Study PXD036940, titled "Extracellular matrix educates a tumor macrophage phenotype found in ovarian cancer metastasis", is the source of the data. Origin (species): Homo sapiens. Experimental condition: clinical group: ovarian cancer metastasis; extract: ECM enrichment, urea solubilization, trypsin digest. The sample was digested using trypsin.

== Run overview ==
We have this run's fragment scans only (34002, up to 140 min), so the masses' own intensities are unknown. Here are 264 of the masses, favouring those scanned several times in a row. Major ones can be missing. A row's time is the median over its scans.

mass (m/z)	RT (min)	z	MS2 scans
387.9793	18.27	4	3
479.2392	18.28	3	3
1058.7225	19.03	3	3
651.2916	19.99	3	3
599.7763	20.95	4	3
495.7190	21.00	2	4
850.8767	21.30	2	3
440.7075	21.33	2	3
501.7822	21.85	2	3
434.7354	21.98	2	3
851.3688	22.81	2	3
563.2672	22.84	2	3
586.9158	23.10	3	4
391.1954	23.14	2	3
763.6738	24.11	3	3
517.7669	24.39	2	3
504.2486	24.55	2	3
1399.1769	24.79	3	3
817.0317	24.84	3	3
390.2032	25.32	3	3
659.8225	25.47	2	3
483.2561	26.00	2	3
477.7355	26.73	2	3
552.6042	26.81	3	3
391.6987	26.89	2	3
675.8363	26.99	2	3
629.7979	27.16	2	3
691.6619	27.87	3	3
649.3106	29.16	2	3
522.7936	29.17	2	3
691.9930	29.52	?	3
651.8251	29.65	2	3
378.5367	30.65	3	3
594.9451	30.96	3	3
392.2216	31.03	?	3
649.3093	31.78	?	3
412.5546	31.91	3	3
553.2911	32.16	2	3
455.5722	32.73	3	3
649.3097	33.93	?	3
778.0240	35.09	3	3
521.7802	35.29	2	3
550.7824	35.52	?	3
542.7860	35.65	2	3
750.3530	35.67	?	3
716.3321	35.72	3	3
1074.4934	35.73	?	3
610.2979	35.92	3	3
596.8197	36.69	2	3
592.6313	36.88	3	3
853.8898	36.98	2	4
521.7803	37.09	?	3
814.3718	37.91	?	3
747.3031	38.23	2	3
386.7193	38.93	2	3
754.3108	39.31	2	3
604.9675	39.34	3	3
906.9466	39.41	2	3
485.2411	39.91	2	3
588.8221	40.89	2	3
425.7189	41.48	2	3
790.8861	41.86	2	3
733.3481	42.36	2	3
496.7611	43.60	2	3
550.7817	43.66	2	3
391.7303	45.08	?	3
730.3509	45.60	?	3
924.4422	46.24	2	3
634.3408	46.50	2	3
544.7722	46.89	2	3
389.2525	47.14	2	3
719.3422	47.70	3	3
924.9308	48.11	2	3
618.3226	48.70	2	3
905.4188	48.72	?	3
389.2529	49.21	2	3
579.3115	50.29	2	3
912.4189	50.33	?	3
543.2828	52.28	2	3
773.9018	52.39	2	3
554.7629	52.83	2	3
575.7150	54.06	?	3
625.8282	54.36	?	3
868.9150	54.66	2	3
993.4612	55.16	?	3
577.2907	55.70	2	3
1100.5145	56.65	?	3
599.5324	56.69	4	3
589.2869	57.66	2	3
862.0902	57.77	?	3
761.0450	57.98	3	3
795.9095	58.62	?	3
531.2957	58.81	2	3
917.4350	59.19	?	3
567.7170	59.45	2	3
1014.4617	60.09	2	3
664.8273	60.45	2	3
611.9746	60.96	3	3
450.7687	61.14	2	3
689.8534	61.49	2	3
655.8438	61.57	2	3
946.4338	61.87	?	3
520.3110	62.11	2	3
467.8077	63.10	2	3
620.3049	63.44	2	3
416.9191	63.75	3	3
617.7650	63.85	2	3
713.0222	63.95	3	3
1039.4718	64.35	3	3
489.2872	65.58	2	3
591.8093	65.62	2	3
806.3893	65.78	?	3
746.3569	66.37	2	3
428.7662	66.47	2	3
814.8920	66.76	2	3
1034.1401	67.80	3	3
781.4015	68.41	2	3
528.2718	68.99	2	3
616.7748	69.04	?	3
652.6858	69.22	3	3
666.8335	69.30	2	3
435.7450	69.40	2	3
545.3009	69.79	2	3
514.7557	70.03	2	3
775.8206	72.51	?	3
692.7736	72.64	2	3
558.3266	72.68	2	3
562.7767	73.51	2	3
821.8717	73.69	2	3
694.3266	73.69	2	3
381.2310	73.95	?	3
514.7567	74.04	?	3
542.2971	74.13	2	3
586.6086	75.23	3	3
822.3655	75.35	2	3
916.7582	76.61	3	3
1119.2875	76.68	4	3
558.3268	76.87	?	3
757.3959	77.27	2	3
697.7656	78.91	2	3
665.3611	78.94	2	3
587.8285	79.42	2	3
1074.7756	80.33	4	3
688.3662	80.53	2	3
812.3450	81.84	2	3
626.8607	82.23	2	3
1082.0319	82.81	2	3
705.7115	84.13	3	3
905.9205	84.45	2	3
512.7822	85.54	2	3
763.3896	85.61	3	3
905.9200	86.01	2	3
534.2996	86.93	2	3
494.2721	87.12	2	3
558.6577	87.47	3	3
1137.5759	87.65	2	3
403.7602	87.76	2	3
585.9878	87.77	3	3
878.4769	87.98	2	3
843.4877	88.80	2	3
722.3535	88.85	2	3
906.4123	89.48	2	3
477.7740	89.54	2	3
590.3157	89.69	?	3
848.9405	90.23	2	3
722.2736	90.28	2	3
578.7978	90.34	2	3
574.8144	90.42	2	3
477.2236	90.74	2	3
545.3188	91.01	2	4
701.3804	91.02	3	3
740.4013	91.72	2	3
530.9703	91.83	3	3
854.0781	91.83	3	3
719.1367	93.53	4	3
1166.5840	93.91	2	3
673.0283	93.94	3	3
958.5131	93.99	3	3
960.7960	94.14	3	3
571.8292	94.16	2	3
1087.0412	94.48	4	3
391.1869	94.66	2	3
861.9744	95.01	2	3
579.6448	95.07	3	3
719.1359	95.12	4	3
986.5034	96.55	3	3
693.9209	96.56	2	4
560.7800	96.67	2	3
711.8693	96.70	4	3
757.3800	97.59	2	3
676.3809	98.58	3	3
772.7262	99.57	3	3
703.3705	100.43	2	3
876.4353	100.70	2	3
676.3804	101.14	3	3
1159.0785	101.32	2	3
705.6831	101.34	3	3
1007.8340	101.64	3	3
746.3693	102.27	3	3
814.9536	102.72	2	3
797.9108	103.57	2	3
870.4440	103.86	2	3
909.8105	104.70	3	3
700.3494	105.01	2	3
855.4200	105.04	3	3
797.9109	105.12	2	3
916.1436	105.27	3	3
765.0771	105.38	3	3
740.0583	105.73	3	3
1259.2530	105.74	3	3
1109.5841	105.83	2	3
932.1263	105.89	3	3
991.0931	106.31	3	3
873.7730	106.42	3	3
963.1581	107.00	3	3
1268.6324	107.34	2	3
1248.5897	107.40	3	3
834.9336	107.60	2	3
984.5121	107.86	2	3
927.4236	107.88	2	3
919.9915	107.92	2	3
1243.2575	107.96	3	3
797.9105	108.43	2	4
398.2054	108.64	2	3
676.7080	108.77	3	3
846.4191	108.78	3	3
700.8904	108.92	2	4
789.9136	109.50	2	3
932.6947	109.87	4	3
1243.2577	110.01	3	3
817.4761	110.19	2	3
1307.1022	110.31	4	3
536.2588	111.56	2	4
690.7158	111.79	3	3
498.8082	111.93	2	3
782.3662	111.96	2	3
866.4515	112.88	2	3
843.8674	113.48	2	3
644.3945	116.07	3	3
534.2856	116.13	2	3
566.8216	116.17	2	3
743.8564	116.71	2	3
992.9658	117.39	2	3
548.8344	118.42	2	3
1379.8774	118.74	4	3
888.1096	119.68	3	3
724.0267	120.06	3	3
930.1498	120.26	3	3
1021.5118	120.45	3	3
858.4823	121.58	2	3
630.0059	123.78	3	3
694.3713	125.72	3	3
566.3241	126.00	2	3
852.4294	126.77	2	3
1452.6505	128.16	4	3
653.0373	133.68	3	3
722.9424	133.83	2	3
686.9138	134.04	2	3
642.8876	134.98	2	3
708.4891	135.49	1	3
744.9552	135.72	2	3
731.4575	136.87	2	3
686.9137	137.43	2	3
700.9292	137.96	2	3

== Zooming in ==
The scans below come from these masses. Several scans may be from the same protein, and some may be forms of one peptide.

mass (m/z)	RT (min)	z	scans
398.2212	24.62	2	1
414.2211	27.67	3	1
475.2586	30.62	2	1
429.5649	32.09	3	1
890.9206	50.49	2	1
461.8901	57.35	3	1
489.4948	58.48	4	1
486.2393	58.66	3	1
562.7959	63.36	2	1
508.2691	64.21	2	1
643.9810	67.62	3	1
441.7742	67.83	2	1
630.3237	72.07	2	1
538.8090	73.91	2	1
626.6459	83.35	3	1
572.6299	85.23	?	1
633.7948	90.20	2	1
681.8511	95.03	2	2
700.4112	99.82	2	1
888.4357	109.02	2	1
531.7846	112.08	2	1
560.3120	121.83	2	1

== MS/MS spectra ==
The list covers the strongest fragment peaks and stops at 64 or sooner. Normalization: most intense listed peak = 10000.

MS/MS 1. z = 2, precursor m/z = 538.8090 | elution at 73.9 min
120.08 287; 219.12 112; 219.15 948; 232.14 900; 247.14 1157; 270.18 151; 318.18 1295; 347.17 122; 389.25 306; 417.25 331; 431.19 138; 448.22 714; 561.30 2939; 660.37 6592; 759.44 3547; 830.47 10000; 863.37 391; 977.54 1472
Marked peaks: imm(F) 120.08, a2+ 219.15, y2+ 232.14, b2+ 247.14, int. AVV 270.18, b3+ 318.18, y3+ 347.17, a4+ 389.25, b4+ 417.25, y4-NH3+ 431.19, y4+ 448.22, y5+ 561.30, y6+ 660.37, y7+ 759.44, y8+ 830.47, y9+ 977.54
Suggested sequence: VFAVVITDGR [0.99]
Source protein: Collagen alpha-2(VI) chain (COL6A2, P12110)

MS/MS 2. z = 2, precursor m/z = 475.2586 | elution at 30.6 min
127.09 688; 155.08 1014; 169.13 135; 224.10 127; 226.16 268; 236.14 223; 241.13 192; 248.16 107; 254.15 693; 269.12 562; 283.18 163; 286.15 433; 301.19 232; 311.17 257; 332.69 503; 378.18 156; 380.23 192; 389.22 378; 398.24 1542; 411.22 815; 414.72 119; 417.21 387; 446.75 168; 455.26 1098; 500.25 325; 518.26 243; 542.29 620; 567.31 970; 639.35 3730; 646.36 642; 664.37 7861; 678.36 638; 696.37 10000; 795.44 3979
Marked peaks: a2+ 127.09, b2+ 155.08, a3+ 226.16, b3-H2O+ 236.14, b3+ 254.15, y3-H2O+ 283.18, y3+ 301.19, b4+ 311.17, y4-H2O+ 380.23, y9-H2O++ 389.22, y4+ 398.24, y10++ 446.75, y5+ 455.26, y6+ 542.29, y7+ 639.35, y8-H2O+ 678.36, y8+ 696.37, y9+ 795.44
Suggested sequence: GPVGPSGPPGK [0.99]
Source protein: Collagen alpha-1(III) chain (COL3A1, P02461)

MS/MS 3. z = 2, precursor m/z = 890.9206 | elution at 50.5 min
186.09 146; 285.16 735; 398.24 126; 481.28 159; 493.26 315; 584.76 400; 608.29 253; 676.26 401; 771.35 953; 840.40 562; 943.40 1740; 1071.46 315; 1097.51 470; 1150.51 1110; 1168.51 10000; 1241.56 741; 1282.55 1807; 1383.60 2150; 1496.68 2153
Marked peaks: b2+ 186.09, b3+ 285.16, b4+ 398.24, b5-H2O+ 481.28, y5+ 493.26, y11++ 584.76, y6+ 608.29, int. PQGDYD 676.26, y7+ 771.35, y9+ 943.40, y10+ 1071.46, y11-H2O+ 1150.51, y11+ 1168.51, y12+ 1282.55, y13+ 1383.60, y14+ 1496.68
Suggested sequence: NAVLTNPQGDYDTSTGK [0.99]
Source protein: Complement C1q subcomponent subunit C (C1QC, P02747)

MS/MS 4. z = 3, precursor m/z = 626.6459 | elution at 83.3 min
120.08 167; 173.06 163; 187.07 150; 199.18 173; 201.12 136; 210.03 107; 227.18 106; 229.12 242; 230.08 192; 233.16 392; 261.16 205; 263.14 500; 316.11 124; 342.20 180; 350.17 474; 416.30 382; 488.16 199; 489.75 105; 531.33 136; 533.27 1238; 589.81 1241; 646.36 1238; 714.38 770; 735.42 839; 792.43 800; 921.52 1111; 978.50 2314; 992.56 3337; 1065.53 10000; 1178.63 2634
Marked peaks: imm(F) 120.08, b2+ 173.06, int. GE 187.07, int. LI-CO 199.18, int. IS 201.12, int. LI 227.18, int. EV 229.12, b3+ 230.08, int. GEE 316.11, int. EVL 342.20, y3+ 416.30, b5+ 488.16, y8++ 489.75, y4+ 531.33, y9++ 533.27, y10++ 589.81, y11++ 646.36, y6+ 792.43, y8+ 978.50, y9+ 1065.53, y10+ 1178.63
Suggested sequence: DGGEEVLISGEFNDLRK [0.99]
Source protein: 2,4-dienoyl-CoA reductase [(3E)-enoyl-CoA-producing], mitochondrial (DECR1, Q16698)

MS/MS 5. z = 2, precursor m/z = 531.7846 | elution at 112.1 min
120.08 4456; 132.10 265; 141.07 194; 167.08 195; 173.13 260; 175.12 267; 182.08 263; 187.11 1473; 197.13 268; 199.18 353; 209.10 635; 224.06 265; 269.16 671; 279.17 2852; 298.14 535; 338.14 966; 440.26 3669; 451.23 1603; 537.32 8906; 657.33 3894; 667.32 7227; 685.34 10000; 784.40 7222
Marked peaks: imm(F) 120.08, y1+ 132.10, b2+ 209.10, y2+ 279.17, b3+ 338.14, b4+ 451.23, b6-H2O+ 667.32, b6+ 685.34, b7+ 784.40
Suggested sequence: HAELSFVFL [0.99]
Source protein: Collagen alpha-2(VI) chain (COL6A2, P12110)

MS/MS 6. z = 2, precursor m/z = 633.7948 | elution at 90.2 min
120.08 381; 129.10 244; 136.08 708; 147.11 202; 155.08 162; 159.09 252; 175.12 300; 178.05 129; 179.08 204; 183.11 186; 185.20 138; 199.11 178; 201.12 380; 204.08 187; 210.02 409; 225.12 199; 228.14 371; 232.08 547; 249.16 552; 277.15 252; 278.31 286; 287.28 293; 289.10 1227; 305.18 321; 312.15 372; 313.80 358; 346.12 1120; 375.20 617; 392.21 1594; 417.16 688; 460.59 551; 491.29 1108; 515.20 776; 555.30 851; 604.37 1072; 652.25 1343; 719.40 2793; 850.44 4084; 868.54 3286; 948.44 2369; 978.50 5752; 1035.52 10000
Marked peaks: y1-H2O+ 129.10, y1+ 147.11, y2-NH3+ 201.12, a2+ 204.08, b2+ 232.08, b3+ 289.10, y3+ 305.18, b4+ 346.12, y4+ 392.21, b5+ 417.16, y5+ 491.29, y6+ 604.37, y7+ 719.40, y8+ 850.44, y10+ 978.50, y11+ 1035.52
Suggested sequence: [Carbamyl]-GMGGAMDLVSSAK [0.85]
Source protein: Succinyl-CoA:3-ketoacid coenzyme A transferase 1, mitochondrial (OXCT1, P55809)

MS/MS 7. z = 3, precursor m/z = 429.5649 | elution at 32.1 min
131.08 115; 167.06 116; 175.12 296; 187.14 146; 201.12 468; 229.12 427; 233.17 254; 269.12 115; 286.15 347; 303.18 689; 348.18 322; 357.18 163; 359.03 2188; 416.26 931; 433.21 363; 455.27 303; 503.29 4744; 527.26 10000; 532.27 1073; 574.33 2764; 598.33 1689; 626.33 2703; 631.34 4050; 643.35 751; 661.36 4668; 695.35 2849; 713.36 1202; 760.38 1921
Marked peaks: y1+ 175.12, int. SI 201.12, y2-NH3+ 286.15, y2+ 303.18, b7-H2O++ 348.18, b7++ 357.18, y3+ 416.26, y4+ 503.29, b5+ 527.26, y5+ 574.33, a6+ 598.33, b6+ 626.33, y6-H2O+ 643.35, y6+ 661.36, b7-H2O+ 695.35, b7+ 713.36
Suggested sequence: RPASN[Deamidated]VSASIQR [0.95]
Source protein: Laminin subunit alpha-4 (LAMA4, Q16363)

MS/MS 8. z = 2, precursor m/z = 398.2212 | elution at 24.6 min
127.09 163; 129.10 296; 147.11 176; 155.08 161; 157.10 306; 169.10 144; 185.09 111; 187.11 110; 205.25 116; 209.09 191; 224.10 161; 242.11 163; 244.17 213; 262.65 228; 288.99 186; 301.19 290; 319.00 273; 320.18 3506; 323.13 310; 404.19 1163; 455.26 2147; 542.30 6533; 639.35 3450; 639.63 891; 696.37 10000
Relative to scan 2, this peptide measures about 154.07 Da lighter. The peaks in common include scan 2's y3+, y5+, y6+, y7+ and y8+. Moved by the same mass: scan 2's b4+ to 157.10 (b2+ here).
Marked peaks: int. GP-CO 127.09, a2+ 129.10, y1+ 147.11, int. GP 155.08, b2+ 157.10, int. PS 185.09, y2-NH3+ 187.11, int. GPS-H2O 224.10, int. GPS 242.11, y6-H2O++ 262.65, y3+ 301.19, y7++ 320.18, y5+ 455.26, y6+ 542.30, y7+ 639.35, y8+ 696.37
Suggested sequence: VGPSGPPGK [0.99]
Source protein: Collagen alpha-1(III) chain (COL3A1, P02461)

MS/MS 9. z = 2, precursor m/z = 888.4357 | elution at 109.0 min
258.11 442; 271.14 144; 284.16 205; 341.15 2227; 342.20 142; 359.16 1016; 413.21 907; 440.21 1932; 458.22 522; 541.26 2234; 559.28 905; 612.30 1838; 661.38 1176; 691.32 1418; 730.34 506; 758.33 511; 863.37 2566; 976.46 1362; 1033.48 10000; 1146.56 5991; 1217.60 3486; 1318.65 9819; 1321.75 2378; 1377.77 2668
Marked peaks: b2+ 258.11, b3-H2O+ 341.15, b3+ 359.16, y3+ 413.21, b4-H2O+ 440.21, b4+ 458.22, b5-H2O+ 541.26, b6-H2O+ 612.30, y5+ 691.32, y7+ 863.37, y8+ 976.46, y9+ 1033.48, y10+ 1146.56, y11+ 1217.60, y12+ 1318.65
Suggested sequence: [Carbamyl]-DVTVTAIGIGDMFHEK [0.85]
Source protein: Collagen alpha-2(VI) chain (COL6A2, P12110)

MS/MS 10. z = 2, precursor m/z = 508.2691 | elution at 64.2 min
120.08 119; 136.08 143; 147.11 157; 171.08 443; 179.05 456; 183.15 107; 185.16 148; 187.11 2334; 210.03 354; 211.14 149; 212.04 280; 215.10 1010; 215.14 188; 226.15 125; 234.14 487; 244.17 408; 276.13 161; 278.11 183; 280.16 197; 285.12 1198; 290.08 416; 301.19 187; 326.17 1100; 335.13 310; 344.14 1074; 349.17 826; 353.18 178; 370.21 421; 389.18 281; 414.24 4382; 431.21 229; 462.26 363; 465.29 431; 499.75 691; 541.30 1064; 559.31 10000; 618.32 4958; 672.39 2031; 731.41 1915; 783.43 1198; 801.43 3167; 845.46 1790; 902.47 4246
Marked peaks: y1+ 147.11, int. IP-CO 183.15, a2+ 187.11, int. IP 211.14, b2+ 215.10, y2+ 234.14, y5++ 280.16, int. PLD 326.17, b3+ 344.14, y3+ 349.17, y4+ 462.26, prec-NH3++ 499.75, y5-H2O+ 541.30, y5+ 559.31, y6+ 672.39, y7-H2O+ 783.43, y7+ 801.43
Suggested sequence: DVEIPLDSK [0.99]
Source protein: Laminin subunit alpha-4 (LAMA4, Q16363)

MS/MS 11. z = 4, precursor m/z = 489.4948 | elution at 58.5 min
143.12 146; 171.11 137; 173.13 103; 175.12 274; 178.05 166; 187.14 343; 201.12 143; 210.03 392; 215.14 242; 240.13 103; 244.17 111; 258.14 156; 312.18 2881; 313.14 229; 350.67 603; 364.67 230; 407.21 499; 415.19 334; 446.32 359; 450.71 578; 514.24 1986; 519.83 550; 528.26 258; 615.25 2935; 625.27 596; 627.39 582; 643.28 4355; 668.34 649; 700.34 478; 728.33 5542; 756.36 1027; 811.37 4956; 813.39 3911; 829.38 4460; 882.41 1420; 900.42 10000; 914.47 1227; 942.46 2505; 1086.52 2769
Marked peaks: a2+ 143.12, b2+ 171.11, int. LS-CO 173.13, y1+ 175.12, int. IT-CO 187.14, int. LS 201.12, int. IT 215.14, int. LSG-H2O 240.13, int. LSG 258.14, y2+ 312.18, y5-H2O++ 313.14, b7++ 364.67, y8++ 450.71, y4+ 514.24, y5-H2O+ 625.27, y5+ 643.28, a7+ 700.34, b7+ 728.33, y6+ 756.36, y7+ 813.39, y8-H2O+ 882.41, y8+ 900.42, a9+ 914.47, b9+ 942.46
Suggested sequence: IGGDRNDITLSGLESDHR [0.70]; IGGDRNDTILSGLESDHR [0.30]
Two adjacent residues could be the other way round.
Source protein: Tenascin-X (TNXB, P22105), if the peptide is right

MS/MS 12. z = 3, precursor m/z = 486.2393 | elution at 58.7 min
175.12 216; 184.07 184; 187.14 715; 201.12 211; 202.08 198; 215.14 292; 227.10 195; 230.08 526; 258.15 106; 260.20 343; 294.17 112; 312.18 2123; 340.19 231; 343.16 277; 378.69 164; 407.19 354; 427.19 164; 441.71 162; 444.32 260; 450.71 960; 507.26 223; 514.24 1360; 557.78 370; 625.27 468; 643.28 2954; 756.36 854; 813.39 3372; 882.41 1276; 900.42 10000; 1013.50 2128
Marked peaks: y1+ 175.12, int. IT-CO 187.14, int. LS 201.12, a2+ 202.08, int. IT 215.14, b2+ 230.08, int. LSG 258.15, y2+ 312.18, b3+ 343.16, y6++ 378.69, y7++ 407.19, y8-H2O++ 441.71, y8++ 450.71, y9++ 507.26, y4+ 514.24, y10++ 557.78, y5-H2O+ 625.27, y5+ 643.28, y6+ 756.36, y7+ 813.39, y8-H2O+ 882.41, y8+ 900.42, y9+ 1013.50
Suggested sequence: NDITLSGLESDHR [0.99]
Source protein: Tenascin-X (TNXB, P22105)

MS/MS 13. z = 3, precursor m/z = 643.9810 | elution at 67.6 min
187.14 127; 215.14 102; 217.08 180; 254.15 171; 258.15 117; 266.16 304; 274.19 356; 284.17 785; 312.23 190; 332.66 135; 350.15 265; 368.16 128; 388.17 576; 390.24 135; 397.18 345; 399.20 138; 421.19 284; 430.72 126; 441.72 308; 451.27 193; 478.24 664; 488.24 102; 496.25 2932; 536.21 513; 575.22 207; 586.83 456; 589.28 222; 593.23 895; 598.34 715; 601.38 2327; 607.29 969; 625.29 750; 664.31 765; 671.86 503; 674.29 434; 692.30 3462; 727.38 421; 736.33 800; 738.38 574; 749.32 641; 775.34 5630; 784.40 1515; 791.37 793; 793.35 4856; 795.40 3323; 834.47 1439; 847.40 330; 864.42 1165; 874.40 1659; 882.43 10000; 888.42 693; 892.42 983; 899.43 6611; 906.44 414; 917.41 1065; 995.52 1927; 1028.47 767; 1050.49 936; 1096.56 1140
Marked peaks: int. GVT 258.15, y2-H2O+ 266.16, y2+ 284.17, int. PDH 350.15, b7++ 368.16, y3+ 399.20, int. PGHE 421.19, y8++ 441.72, y4-H2O+ 478.24, y4+ 496.25, int. PGHED 536.21, int. PGHEDG 593.23, y5-H2O+ 607.29, y5+ 625.29, y6+ 738.38, y7+ 795.40, y8-H2O+ 864.42, y8+ 882.43, b17++ 892.42, b9-H2O+ 917.41, y9+ 995.52, y10+ 1096.56
Suggested sequence: [Carbamyl]-VPGHEDGVTISGLEPDHK [0.30]
Source protein: Tenascin-X (TNXB, P22105), if the peptide is right

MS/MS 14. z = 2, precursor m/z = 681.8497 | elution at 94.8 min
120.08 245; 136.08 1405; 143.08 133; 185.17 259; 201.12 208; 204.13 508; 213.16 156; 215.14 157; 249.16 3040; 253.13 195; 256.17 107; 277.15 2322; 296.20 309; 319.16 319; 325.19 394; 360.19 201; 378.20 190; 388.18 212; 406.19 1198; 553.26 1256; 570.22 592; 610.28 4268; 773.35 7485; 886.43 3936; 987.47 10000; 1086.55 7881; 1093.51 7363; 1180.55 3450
Marked peaks: imm(F) 120.08, imm(Y) 136.08, int. LV-CO 185.17, int. VT 201.12, y2+ 204.13, int. LV 213.16, int. TL 215.14, a2+ 249.16, b2+ 277.15, y3+ 319.16, int. TLY-H2O 360.19, int. TLY 378.20, y4-H2O+ 388.18, y4+ 406.19, y5+ 553.26, y6+ 610.28, y7+ 773.35, y8+ 886.43, y9+ 987.47, y10+ 1086.55
Suggested sequence: YLVTLYGFSDGK [0.99]
Source protein: Tenascin-X (TNXB, P22105)

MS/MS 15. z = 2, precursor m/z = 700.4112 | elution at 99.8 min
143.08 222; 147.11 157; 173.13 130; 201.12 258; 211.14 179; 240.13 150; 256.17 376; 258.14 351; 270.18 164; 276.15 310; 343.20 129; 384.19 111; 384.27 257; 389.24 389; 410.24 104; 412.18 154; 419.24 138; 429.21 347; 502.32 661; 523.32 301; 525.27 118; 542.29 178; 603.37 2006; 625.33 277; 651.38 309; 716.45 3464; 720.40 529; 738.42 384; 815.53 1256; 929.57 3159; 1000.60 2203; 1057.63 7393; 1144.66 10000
Marked peaks: b2+ 143.08, y1+ 147.11, int. LS-CO 173.13, int. LS 201.12, b3+ 256.17, y2-H2O+ 258.14, y2+ 276.15, b4+ 343.20, y3+ 389.24, y4+ 502.32, y5+ 603.37, y6+ 716.45, y7+ 815.53, y8+ 929.57, y9+ 1000.60, y10+ 1057.63, y11+ 1144.66
Suggested sequence: AALSGANVLTLIEK [0.99]
Source protein: Prolow-density lipoprotein receptor-related protein 1 (LRP1, Q07954)

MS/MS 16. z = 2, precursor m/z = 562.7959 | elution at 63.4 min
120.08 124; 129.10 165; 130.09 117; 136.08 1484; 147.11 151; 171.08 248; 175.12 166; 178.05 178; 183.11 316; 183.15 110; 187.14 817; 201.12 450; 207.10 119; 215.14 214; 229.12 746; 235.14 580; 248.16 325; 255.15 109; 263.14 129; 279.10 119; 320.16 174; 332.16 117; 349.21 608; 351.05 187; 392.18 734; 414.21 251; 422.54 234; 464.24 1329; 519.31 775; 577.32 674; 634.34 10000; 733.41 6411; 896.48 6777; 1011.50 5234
Marked peaks: y1-H2O+ 129.10, y1-NH3+ 130.09, imm(Y) 136.08, y1+ 147.11, a2+ 201.12, b2+ 229.12, int. YV-CO 235.14, y2+ 248.16, int. YV 263.14, int. DY 279.10, int. YVG 320.16, y3+ 349.21, b3+ 392.18, y4+ 464.24, y5+ 577.32, y6+ 634.34, y7+ 733.41, y8+ 896.48, y9+ 1011.50
Suggested sequence: LDYVGLDTTK [0.99]
Source protein: Hydroxyacyl-coenzyme A dehydrogenase, mitochondrial (HADH, Q16836)

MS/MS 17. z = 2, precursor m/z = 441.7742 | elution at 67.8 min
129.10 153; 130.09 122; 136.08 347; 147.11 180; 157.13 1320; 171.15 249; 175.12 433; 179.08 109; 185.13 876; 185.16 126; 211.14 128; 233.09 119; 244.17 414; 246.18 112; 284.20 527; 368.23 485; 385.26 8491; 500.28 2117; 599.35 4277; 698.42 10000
Marked peaks: a2+ 157.13, y1+ 175.12, b2+ 185.13, int. PL 211.14, b3+ 284.20, y3-NH3+ 368.23, y3+ 385.26, y4+ 500.28, y5+ 599.35, y6+ 698.42
Suggested sequence: AIVVDPLR [0.99]
Source protein: Prolow-density lipoprotein receptor-related protein 1 (LRP1, Q07954)

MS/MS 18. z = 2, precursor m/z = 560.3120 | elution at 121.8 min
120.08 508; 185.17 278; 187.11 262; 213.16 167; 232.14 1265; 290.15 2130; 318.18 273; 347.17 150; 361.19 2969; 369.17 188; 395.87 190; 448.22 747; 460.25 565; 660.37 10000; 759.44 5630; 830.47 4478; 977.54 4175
Compared with scan 1, the neutral mass is about 43.01 Da heavier. The peaks in common include that scan's y2+, y3+, y4+, y6+, y7+, y8+ and y9+. Moved by the same mass: that scan's b2+ to 290.15, b3+ to 361.19, b4+ to 460.25.
Marked peaks: imm(F) 120.08, int. VI-CO 185.17, int. VI 213.16, y2+ 232.14, b2+ 290.15, int. FAV 318.18, y3+ 347.17, b3+ 361.19, y4+ 448.22, b4+ 460.25, y6+ 660.37, y7+ 759.44, y8+ 830.47, y9+ 977.54
Suggested sequence: [Carbamyl]-VFAVVITDGR [0.85]
Source protein: Collagen alpha-2(VI) chain (COL6A2, P12110)

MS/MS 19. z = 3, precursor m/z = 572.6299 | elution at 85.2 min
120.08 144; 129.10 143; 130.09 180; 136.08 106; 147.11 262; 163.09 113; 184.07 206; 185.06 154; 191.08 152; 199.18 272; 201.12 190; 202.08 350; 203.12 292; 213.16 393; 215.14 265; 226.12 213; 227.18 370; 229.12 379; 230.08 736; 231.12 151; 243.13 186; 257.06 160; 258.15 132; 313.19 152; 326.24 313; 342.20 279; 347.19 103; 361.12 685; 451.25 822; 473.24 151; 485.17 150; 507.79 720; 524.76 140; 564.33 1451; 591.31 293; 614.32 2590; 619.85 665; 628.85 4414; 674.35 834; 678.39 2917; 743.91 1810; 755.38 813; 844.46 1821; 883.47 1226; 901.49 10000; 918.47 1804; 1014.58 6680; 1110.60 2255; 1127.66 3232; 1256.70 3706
Marked peaks: imm(F) 120.08, y1-H2O+ 129.10, y1-NH3+ 130.09, y1+ 147.11, int. LL-CO 199.18, int. VE-CO 201.12, a2+ 202.08, int. MV-CO 203.12, int. EL-CO 215.14, int. LL 227.18, int. VE 229.12, b2+ 230.08, int. MV 231.12, int. EL 243.13, y2-H2O+ 258.15, int. VEL 342.20, y3+ 347.19, b3+ 361.12, y8++ 451.25, int. MVEL 473.24, y9++ 507.79, y10++ 564.33, y5+ 591.31, y11-H2O++ 619.85, y11++ 628.85, y12++ 678.39, y13++ 743.91, y7+ 844.46, y8+ 901.49, y9+ 1014.58, y10+ 1127.66, y11+ 1256.70
Suggested sequence: NDMVELLGPRPFAEK [0.99]
Source protein: Mitochondrial inner membrane m-AAA protease component AFG3L2 (AFG3L2, Q9Y4W6)

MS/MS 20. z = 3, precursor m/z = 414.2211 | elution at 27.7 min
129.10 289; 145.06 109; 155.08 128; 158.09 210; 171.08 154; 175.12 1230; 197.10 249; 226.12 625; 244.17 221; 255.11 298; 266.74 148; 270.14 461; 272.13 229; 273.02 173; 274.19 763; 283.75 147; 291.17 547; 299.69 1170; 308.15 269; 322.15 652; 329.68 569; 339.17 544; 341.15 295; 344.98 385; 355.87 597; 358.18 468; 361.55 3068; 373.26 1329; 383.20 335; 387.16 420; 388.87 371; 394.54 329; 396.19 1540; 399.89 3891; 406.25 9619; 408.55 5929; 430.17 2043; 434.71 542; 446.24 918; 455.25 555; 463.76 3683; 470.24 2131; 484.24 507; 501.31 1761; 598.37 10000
Marked peaks: y1-NH3+ 158.09, y1+ 175.12, int. PQ 226.12, int. RD 272.13, y2+ 274.19, y5-NH3++ 291.17, y5++ 299.69, b5++ 322.15, y9+++ 361.55, y3+ 373.26, y7++ 406.25, prec-NH3+++ 408.55, b3+ 430.17, b7++ 434.71, y8-NH3++ 455.25, y8++ 463.76, b8++ 484.24, y4+ 501.31, y5+ 598.37
Suggested sequence: [Carbamyl]-DRDGRPQVVR [0.80]
Source protein: Tenascin-X (TNXB, P22105), if the peptide is right

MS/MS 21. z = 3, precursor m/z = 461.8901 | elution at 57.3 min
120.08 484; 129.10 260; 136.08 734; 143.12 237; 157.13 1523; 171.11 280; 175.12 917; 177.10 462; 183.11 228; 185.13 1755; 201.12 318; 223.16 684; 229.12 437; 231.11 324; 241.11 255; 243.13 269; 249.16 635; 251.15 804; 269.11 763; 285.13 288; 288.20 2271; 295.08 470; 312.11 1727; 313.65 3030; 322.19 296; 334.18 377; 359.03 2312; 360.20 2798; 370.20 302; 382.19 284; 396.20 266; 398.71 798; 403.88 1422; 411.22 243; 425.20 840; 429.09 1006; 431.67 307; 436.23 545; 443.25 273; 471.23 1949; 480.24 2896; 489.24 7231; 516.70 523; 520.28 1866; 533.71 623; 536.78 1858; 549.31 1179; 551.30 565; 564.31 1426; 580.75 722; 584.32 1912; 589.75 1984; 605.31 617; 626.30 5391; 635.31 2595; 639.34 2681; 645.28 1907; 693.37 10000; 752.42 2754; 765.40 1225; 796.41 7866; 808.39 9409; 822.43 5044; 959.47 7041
Marked peaks: imm(Y) 136.08, int. GL-CO 143.12, int. GL 171.11, y1+ 175.12, int. HL-CO 223.16, int. HL 251.15, b2+ 312.11, y5++ 313.65, int. LYG 334.18, y3+ 360.20, y6++ 370.20, y7++ 398.71, y10+++ 403.88, b3+ 425.20, y4-H2O+ 471.23, y8++ 480.24, y4+ 489.24, y9++ 536.78, y10++ 605.31, y5+ 626.30, b5+ 645.28, y7+ 796.41, y8+ 959.47
Suggested sequence: [Carbamyl]-MHLYGLHEGQR [0.90]
Source protein: Tenascin-X (TNXB, P22105)

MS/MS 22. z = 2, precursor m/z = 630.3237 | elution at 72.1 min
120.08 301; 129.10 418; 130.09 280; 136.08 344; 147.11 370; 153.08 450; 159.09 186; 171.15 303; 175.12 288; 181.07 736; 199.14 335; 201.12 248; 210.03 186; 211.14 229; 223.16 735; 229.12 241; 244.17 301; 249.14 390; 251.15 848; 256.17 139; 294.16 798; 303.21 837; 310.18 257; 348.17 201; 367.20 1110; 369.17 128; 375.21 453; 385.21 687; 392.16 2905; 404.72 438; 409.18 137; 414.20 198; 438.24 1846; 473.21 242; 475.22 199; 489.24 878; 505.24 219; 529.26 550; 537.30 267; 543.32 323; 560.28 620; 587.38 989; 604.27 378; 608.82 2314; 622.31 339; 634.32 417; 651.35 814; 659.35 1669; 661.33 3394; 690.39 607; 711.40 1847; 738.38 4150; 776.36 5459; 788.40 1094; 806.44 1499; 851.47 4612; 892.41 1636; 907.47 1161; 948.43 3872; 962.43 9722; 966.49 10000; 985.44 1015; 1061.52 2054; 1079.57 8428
Marked peaks: y1-H2O+ 129.10, y1-NH3+ 130.09, imm(Y) 136.08, y1+ 147.11, a1+ 153.08, b1+ 181.07, b2+ 294.16, y2+ 310.18, y3+ 367.20, b3+ 409.18, y4+ 438.24, y5+ 537.30, y6-NH3+ 634.32, y6+ 651.35, y7+ 738.38, y8+ 851.47, y9+ 966.49, y10+ 1079.57
Suggested sequence: [Carbamyl]-HLDLSNVAGYK [0.90]
Source protein: Protein kinase C and casein kinase substrate in neurons protein 2 (PACSIN2, Q9UNF0)

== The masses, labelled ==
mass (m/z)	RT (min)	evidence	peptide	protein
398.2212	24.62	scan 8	VGPSGPPGK	COL3A1
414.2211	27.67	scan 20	[Carbamyl]-DRDGRPQVVR (uncertain)	TNXB, if the peptide is right
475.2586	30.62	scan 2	GPVGPSGPPGK	COL3A1
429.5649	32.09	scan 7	RPASN[Deamidated]VSASIQR	LAMA4
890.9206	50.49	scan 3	NAVLTNPQGDYDTSTGK	C1QC
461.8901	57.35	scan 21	[Carbamyl]-MHLYGLHEGQR	TNXB
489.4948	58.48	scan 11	IGGDRNDITLSGLESDHR (uncertain)	TNXB, if the peptide is right
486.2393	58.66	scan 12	NDITLSGLESDHR	TNXB
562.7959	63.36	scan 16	LDYVGLDTTK	HADH
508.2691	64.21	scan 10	DVEIPLDSK	LAMA4
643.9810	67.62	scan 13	[Carbamyl]-VPGHEDGVTISGLEPDHK (only a guess)	TNXB, if the peptide is right
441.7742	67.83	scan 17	AIVVDPLR	LRP1
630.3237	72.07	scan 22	[Carbamyl]-HLDLSNVAGYK	PACSIN2
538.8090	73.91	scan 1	VFAVVITDGR	COL6A2
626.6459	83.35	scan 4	DGGEEVLISGEFNDLRK	DECR1
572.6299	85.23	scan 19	NDMVELLGPRPFAEK	AFG3L2
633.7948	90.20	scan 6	[Carbamyl]-GMGGAMDLVSSAK	OXCT1
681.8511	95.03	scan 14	YLVTLYGFSDGK	TNXB
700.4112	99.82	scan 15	AALSGANVLTLIEK	LRP1
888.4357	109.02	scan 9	[Carbamyl]-DVTVTAIGIGDMFHEK	COL6A2
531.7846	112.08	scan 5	HAELSFVFL	COL6A2
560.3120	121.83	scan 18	[Carbamyl]-VFAVVITDGR	COL6A2

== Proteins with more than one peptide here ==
- Scans 1, 5, 9 and 18: 3 peptides of Collagen alpha-2(VI) chain (COL6A2, P12110). These scans cover residues 725-734, 751-766 and 939-947 of its 1019 residues.
- Scans 2 and 8: 2 peptides of Collagen alpha-1(III) chain (COL3A1, P02461). These scans cover residues 1140-1150 of its 1466 residues.
- Scans 7 and 10: 2 peptides of Laminin subunit alpha-4 (LAMA4, Q16363). These scans cover residues 806-817 and 914-922 of its 1823 residues.
- Scans 12, 14 and 21: 3 peptides of Tenascin-X (TNXB, P22105). These scans cover residues 1438-1448 and 1932-1956 of its 4244 residues. Scans 11, 13 and 20 may belong here too.
- Scans 15 and 17: 2 peptides of Prolow-density lipoprotein receptor-related protein 1 (LRP1, Q07954). These scans cover residues 2361-2374 and 4005-4012 of its 4544 residues.